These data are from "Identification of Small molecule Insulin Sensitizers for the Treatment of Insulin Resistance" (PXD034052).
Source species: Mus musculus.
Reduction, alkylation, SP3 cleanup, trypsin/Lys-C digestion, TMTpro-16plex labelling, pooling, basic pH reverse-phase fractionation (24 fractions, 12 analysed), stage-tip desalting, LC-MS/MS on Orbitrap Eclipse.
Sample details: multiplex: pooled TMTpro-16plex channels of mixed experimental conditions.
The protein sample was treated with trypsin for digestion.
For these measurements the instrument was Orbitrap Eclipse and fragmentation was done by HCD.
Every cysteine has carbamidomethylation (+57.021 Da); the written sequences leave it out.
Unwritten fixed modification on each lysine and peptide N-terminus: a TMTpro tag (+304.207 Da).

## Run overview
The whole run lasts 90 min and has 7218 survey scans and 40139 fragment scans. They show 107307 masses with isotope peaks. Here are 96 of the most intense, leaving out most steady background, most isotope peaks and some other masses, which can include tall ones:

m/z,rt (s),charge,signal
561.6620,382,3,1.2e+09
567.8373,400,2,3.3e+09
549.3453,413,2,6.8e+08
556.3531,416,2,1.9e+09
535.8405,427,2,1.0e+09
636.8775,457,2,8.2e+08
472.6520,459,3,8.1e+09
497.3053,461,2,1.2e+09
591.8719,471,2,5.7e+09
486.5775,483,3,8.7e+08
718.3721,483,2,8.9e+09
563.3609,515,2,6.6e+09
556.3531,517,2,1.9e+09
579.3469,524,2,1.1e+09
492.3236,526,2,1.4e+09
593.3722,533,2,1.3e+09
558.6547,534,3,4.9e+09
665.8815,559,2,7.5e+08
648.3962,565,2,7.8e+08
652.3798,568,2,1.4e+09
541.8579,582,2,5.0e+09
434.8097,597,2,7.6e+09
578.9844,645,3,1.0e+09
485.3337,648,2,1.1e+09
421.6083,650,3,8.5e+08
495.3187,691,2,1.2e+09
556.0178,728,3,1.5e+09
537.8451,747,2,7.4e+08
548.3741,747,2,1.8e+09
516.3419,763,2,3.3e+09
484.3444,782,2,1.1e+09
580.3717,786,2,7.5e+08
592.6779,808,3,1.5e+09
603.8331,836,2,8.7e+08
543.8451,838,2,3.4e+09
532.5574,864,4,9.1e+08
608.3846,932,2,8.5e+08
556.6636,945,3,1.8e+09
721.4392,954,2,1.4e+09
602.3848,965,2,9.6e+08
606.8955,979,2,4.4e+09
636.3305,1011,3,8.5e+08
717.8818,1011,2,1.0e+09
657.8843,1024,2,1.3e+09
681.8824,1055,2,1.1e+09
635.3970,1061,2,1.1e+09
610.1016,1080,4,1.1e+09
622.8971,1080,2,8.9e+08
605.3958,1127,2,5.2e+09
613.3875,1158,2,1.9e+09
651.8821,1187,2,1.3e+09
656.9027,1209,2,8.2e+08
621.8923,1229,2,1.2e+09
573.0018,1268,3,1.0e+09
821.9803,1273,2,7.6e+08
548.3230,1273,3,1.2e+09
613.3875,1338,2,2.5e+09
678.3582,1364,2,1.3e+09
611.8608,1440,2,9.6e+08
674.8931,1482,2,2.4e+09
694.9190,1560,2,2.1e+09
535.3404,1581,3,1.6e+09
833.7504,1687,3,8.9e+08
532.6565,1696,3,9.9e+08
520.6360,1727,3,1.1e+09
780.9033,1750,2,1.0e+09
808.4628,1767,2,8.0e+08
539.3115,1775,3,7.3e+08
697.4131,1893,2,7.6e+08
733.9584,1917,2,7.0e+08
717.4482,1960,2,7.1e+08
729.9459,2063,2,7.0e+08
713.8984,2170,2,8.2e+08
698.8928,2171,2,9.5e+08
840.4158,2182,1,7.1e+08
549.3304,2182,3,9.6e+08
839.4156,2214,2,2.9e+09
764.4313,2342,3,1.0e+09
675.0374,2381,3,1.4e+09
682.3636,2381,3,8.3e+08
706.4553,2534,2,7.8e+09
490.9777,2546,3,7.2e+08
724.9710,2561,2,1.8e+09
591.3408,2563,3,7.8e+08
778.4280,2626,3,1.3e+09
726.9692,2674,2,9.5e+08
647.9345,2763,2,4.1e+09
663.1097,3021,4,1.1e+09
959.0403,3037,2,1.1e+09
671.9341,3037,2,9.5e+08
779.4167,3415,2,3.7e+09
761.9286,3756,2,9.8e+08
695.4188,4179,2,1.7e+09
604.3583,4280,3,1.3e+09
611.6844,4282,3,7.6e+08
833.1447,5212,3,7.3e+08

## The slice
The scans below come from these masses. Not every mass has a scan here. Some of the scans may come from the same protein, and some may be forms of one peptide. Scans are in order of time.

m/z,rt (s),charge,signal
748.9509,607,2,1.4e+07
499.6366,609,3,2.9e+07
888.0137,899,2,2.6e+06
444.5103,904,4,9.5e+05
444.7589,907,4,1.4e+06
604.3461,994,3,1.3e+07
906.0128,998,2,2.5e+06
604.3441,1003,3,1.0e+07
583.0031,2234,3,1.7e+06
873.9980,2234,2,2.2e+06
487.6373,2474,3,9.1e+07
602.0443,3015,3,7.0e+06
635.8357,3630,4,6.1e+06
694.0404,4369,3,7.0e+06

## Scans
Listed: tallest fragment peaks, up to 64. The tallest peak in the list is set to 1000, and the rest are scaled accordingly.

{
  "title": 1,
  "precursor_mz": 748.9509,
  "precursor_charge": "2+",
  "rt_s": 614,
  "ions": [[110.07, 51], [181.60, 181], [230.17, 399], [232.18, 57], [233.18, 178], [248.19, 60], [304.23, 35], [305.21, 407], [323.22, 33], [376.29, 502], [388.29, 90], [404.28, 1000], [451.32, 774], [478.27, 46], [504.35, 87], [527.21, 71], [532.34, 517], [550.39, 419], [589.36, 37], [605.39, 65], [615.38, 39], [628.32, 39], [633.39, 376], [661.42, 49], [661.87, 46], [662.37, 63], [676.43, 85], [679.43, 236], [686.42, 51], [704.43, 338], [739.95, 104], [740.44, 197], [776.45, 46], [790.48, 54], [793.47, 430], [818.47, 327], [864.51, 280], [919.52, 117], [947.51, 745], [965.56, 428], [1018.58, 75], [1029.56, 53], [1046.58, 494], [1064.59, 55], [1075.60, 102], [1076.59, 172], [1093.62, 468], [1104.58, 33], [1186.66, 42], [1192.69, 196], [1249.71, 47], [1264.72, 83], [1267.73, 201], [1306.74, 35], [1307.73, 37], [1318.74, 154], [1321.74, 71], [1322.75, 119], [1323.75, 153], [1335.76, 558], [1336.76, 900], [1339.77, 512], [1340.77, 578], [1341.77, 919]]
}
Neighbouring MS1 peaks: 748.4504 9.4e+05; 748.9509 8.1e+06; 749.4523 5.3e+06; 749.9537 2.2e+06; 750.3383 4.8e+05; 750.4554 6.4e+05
Peptide: VQTANEVK
Match confidence: 99%
Also possible: -
Source protein: Kinesin-1 heavy chain (Kif5b, Q61768)
Ion assignments: 451.32 is y_1 +K | 550.39 is y_2 +V | 679.43 is y_3 +E | 793.47 is y_4 +N | 864.51 is y_5 +A | 965.56 is y_6 +T | 1093.62 is y_7 +Q | 404.28 is b_1 +V | 532.34 is b_2 +Q | 633.39 is b_3 +T | 704.43 is b_4 +A | 818.47 is b_5 +N | 947.51 is b_6 +E | 1046.58 is b_7 +V | 661.42 is y_3-H2O | 776.45 is y_4-NH3 | 1075.60 is y_7-H2O | 1076.59 is y_7-NH3 | 615.38 is b_3-H2O | 686.42 is b_4-H2O | 1029.56 is b_7-NH3 | 376.29 is a_1 | 504.35 is a_2 | 605.39 is a_3 | 676.43 is a_4 | 790.48 is a_5 | 919.52 is a_6 | 1018.58 is a_7 | 739.95 is parent-H2O(2+) | 740.44 is parent-NH3(2+) | 305.21 is intact tag

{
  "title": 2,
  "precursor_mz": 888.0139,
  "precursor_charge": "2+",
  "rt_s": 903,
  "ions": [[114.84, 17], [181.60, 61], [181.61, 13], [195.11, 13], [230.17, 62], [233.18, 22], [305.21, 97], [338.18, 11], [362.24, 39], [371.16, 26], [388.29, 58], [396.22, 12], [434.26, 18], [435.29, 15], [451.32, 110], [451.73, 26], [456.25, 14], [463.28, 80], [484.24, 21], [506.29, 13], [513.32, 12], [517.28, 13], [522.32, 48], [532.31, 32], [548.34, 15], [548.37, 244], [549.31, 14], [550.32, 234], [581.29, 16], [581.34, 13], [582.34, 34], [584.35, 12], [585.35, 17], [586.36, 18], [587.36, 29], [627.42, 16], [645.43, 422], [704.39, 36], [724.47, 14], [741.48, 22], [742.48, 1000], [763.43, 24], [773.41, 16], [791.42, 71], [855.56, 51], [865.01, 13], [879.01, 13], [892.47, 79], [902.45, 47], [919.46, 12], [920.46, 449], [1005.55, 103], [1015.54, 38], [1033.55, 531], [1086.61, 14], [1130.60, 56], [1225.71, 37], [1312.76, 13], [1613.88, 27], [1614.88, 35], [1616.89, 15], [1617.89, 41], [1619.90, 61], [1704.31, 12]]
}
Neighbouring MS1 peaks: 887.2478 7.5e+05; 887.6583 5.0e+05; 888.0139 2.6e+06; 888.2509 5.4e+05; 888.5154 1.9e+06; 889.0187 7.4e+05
Peptide: GTSPGSELPPPK
Match confidence: 99%
Also possible: -
Source protein: Protein PRRC2A (Prrc2a, Q7TSC1)
Ion assignments: 451.32 is y_1 +K | 548.37 is y_2 +P | 645.43 is y_3 +P | 742.48 is y_4 +P | 855.56 is y_5 +L | 1225.71 is y_9 | 362.24 is b_1 +G | 463.28 is b_2 +T | 550.32 is b_3 +S | 704.39 is b_5 +PG | 791.42 is b_6 +S | 920.46 is b_7 +E | 1033.55 is b_8 +L | 1130.60 is b_9 +P | 627.42 is y_3-H2O | 724.47 is y_4-H2O | 532.31 is b_3-H2O | 773.41 is b_6-H2O | 902.45 is b_7-H2O | 1015.54 is b_8-H2O | 435.29 is a_2 | 522.32 is a_3 | 763.43 is a_6 | 892.47 is a_7 | 1005.55 is a_8 | 879.01 is parent-H2O(2+) | 195.11 is int(PP) | 371.16 is int(PGSE) | 484.24 is int(PGSEL) | 581.29 is int(PGSELP) | 305.21 is intact tag

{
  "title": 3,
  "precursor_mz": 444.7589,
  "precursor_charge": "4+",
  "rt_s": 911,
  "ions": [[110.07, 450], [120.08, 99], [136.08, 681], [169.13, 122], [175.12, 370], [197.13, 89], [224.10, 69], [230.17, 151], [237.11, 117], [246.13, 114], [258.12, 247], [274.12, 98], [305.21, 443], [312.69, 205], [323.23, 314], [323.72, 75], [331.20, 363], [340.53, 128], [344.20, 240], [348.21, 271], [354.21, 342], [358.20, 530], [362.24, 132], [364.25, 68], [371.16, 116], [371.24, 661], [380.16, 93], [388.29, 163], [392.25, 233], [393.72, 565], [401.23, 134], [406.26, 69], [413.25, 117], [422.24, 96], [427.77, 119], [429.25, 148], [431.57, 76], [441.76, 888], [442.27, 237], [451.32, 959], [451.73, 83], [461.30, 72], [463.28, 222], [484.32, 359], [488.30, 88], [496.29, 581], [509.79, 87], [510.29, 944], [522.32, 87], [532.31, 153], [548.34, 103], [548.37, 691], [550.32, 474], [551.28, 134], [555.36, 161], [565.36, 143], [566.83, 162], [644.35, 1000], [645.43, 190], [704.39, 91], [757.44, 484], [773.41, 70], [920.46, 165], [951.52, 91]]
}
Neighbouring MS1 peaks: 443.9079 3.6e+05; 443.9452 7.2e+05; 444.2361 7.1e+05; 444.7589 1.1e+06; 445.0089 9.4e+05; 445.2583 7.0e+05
Peptide: GTSPGSELPPPK picked at isotope +1
Match confidence: 90%
Also possible: -
Source protein: Protein PRRC2A (Prrc2a, Q7TSC1)
Ion assignments: 451.32 is y_1 +K | 548.37 is y_2 +P | 645.43 is y_3 +P | 362.24 is b_1 +G | 463.28 is b_2 +T | 550.32 is b_3 +S | 704.39 is b_5 +PG | 920.46 is b_7 +SE | 532.31 is b_3-H2O | 773.41 is b_6-H2O | 522.32 is a_3 | 305.21 is intact tag

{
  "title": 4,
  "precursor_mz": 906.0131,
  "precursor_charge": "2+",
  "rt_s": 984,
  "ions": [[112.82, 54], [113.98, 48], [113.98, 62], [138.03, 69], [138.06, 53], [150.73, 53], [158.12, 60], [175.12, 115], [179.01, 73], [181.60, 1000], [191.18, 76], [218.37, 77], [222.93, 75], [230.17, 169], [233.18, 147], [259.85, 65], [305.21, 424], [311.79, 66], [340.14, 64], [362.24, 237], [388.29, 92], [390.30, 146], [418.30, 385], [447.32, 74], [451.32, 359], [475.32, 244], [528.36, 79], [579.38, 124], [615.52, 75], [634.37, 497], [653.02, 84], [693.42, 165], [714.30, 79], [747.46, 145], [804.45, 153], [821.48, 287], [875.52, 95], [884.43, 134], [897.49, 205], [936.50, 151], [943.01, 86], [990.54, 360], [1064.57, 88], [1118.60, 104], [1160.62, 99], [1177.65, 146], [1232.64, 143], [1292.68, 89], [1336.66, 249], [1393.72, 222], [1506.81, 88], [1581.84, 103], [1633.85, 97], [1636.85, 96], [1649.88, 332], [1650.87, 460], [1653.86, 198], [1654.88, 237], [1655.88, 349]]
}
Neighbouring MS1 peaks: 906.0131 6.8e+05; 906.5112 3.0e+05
Peptide: ITDLQDQNQK
Match confidence: 99%
Also possible: -
Source protein: Kinesin-1 heavy chain (Kif5b, Q61768)
Ion assignments: 451.32 is y_1 +K | 579.38 is y_2 +Q | 693.42 is y_3 +N | 821.48 is y_4 +Q | 936.50 is y_5 +D | 1064.57 is y_6 +Q | 1177.65 is y_7 +L | 1292.68 is y_8 +D | 1393.72 is y_9 +T | 418.30 is b_1 +I | 634.37 is b_3 +TD | 747.46 is b_4 +L | 875.52 is b_5 +Q | 990.54 is b_6 +D | 1118.60 is b_7 +Q | 1232.64 is b_8 +N | 804.45 is y_4-NH3 | 1160.62 is y_7-NH3 | 390.30 is a_1 | 897.49 is parent-NH3(2+) | 305.21 is intact tag

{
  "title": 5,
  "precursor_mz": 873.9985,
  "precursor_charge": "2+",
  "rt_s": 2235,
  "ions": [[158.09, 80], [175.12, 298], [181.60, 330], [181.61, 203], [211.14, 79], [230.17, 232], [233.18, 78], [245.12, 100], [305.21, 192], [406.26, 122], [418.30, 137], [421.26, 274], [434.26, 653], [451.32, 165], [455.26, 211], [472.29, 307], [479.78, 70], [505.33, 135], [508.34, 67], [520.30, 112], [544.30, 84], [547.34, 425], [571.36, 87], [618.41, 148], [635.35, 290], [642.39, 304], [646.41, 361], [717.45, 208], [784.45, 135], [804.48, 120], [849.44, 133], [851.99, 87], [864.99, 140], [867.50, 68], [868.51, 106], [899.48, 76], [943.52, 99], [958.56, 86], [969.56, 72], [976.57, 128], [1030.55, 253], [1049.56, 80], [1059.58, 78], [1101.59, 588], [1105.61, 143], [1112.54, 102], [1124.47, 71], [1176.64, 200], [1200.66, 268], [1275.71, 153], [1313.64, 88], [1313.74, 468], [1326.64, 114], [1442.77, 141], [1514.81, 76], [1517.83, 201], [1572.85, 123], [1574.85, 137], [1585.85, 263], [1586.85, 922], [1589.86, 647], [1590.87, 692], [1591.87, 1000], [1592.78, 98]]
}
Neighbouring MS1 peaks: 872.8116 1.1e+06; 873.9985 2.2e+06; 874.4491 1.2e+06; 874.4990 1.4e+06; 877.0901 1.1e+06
Peptide: ELVASATEAVPISR
Match confidence: 99%
Also possible: -
Source protein: Protein PRRC2A (Prrc2a, Q7TSC1)
Ion assignments: 175.12 is y_1 +R | 472.29 is y_4 +PIS | 571.36 is y_5 +V | 642.39 is y_6 +A | 943.52 is y_9 +ATE | 1030.55 is y_10 +S | 1101.59 is y_11 +A | 1200.66 is y_12 +V | 1313.74 is y_13 +L | 434.26 is b_1 +E | 547.34 is b_2 +L | 646.41 is b_3 +V | 717.45 is b_4 +A | 804.48 is b_5 +S | 976.57 is b_7 +AT | 1105.61 is b_8 +E | 1176.64 is b_9 +A | 1275.71 is b_10 +V | 158.09 is y_1-NH3 | 245.12 is y_2-NH3 | 455.26 is y_4-NH3 | 958.56 is b_7-H2O | 406.26 is a_1 | 618.41 is a_3 | 864.99 is parent-H2O(2+) | 211.14 is int(PI) | 305.21 is intact tag

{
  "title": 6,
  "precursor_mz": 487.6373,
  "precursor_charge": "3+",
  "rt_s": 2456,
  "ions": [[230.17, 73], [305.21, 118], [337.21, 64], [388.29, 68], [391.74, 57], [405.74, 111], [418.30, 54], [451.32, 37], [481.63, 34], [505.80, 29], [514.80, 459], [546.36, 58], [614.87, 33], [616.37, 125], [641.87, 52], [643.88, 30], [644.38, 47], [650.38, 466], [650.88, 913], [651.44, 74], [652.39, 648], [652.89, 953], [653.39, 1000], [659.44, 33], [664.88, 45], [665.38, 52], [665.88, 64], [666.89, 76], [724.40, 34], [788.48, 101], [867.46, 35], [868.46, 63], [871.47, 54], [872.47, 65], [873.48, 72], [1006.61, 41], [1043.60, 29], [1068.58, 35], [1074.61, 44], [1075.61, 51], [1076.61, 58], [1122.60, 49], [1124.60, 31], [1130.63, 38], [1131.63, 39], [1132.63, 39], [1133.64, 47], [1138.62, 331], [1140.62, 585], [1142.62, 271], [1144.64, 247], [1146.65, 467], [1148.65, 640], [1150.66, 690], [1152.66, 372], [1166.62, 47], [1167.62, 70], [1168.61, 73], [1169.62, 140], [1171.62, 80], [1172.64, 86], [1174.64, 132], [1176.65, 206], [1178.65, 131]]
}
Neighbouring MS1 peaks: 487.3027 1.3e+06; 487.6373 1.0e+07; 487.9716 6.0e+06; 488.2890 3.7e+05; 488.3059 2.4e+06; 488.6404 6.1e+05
Peptide: LQLELSK with a sodium ion in place of a proton (+21.982 Da) (unlocalised)
Match confidence: 30%
Also possible: -
Source protein: Prelamin-A/C (Lmna, P48678), if the peptide is right
Ion assignments: 451.32 is y_1 +K | 651.44 is y_3 +LS | 1043.60 is y_6 +QLE(+21.98) | 418.30 is b_1 +L | 546.36 is b_2 +Q | 659.44 is b_3 +L | 481.63 is parent-H2O(3+) | 305.21 is intact tag

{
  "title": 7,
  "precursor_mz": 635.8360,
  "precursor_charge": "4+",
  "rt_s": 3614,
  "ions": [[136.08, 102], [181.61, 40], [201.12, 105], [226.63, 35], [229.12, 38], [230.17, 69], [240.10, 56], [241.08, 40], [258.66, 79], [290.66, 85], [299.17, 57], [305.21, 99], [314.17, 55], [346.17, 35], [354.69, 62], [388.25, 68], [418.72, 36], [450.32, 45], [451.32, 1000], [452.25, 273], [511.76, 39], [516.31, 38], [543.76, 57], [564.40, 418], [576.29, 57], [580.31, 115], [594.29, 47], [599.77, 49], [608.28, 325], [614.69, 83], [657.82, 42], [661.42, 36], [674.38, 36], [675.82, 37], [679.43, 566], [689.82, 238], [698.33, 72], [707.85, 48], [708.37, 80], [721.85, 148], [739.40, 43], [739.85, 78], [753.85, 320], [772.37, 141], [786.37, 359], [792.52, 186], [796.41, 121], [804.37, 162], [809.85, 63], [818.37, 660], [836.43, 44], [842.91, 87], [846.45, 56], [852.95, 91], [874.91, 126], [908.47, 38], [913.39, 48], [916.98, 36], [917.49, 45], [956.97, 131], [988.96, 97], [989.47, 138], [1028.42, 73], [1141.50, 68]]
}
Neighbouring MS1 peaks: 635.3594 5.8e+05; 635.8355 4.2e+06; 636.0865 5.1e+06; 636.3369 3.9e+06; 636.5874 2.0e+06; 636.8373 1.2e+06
Peptide: M(+15.99)QQQLDEYQELLDIK with a sodium ion in place of a proton (+21.982 Da); the site is not settled
Match confidence: 90%
Also possible: -
Source protein: Prelamin-A/C (Lmna, P48678)
Ion assignments: 451.32 is y_1 +K | 564.40 is y_2 +I | 679.43 is y_3 +D | 792.52 is y_4 +L | 796.41 is y_10(2+) | 852.95 is y_11(2+) +L | 916.98 is y_12(2+) +Q | 452.25 is b_1 +M(+15.99) | 580.31 is b_2 +Q | 708.37 is b_3 +Q | 836.43 is b_4 +Q | 661.42 is y_3-H2O | 388.25 is y_4-NH3(2+) | 908.47 is y_12-NH3(2+) | 516.31 is b_2-CH4SO | 136.08 is Y immonium | 305.21 is intact tag | 917.49 is y_12(2+) M+1

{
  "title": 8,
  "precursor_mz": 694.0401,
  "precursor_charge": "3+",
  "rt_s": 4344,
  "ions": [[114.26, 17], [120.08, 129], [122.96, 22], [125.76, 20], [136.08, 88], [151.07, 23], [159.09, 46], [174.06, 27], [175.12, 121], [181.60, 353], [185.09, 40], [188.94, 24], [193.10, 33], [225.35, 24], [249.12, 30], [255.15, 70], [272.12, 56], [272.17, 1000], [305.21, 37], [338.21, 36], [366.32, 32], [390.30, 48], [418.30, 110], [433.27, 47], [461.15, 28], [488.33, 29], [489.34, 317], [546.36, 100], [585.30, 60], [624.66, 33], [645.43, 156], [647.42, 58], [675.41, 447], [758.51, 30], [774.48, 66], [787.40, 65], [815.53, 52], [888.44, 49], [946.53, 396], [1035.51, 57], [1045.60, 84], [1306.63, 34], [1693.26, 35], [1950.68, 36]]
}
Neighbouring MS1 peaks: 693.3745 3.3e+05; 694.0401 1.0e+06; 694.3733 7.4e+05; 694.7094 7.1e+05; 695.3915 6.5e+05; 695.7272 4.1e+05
Peptide: LAWVGDVFTTTPTDPR
Match confidence: 99%
Also possible: -
Source protein: Protein PRRC2A (Prrc2a, Q7TSC1)
Ion assignments: 175.12 is y_1 +R | 272.17 is y_2 +P | 585.30 is y_5 +PTD | 787.40 is y_7 +TT | 888.44 is y_8 +T | 1035.51 is y_9 +F | 1306.63 is y_12 +GDV | 418.30 is b_1 +L | 489.34 is b_2 +A | 675.41 is b_3 +W | 774.48 is b_4 +V | 946.53 is b_6 +GD | 1045.60 is b_7 +V | 255.15 is y_2-NH3 | 390.30 is a_1 | 647.42 is a_3 | 249.12 is int(FT) | 272.12 is int(VGD) | 120.08 is F immonium | 159.09 is W immonium | 305.21 is intact tag

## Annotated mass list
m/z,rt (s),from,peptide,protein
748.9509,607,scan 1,VQTANEVK,Kif5b
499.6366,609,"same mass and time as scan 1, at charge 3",VQTANEVK,Kif5b
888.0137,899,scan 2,GTSPGSELPPPK,Prrc2a
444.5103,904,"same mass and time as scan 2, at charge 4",GTSPGSELPPPK,Prrc2a
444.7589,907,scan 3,GTSPGSELPPPK picked at isotope +1,Prrc2a
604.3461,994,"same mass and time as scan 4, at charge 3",ITDLQDQNQK,Kif5b
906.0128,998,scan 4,ITDLQDQNQK,Kif5b
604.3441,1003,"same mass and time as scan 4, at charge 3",ITDLQDQNQK,Kif5b
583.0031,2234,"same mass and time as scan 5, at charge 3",ELVASATEAVPISR,Prrc2a
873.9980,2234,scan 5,ELVASATEAVPISR,Prrc2a
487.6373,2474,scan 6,LQLELSK with a sodium ion in place of a proton (+21.982 Da); the site is not settled (only a guess),"Lmna, if the peptide is right"
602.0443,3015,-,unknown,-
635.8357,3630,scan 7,"M(+15.99)QQQLDEYQELLDIK and a sodium ion in place of a proton (+21.982 Da), position not fixed by the fragments",Lmna
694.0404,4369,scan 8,LAWVGDVFTTTPTDPR,Prrc2a

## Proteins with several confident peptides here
- Scans 1 and 4: 2 peptides of Kinesin-1 heavy chain (Kif5b, Q61768). These scans cover residues 691-698 and 730-739 of its 963 residues.
- Scans 2, 3, 5 and 8: 3 peptides of Protein PRRC2A (Prrc2a, Q7TSC1). These scans cover residues 376-387, 789-804 and 1783-1796 of its 2158 residues.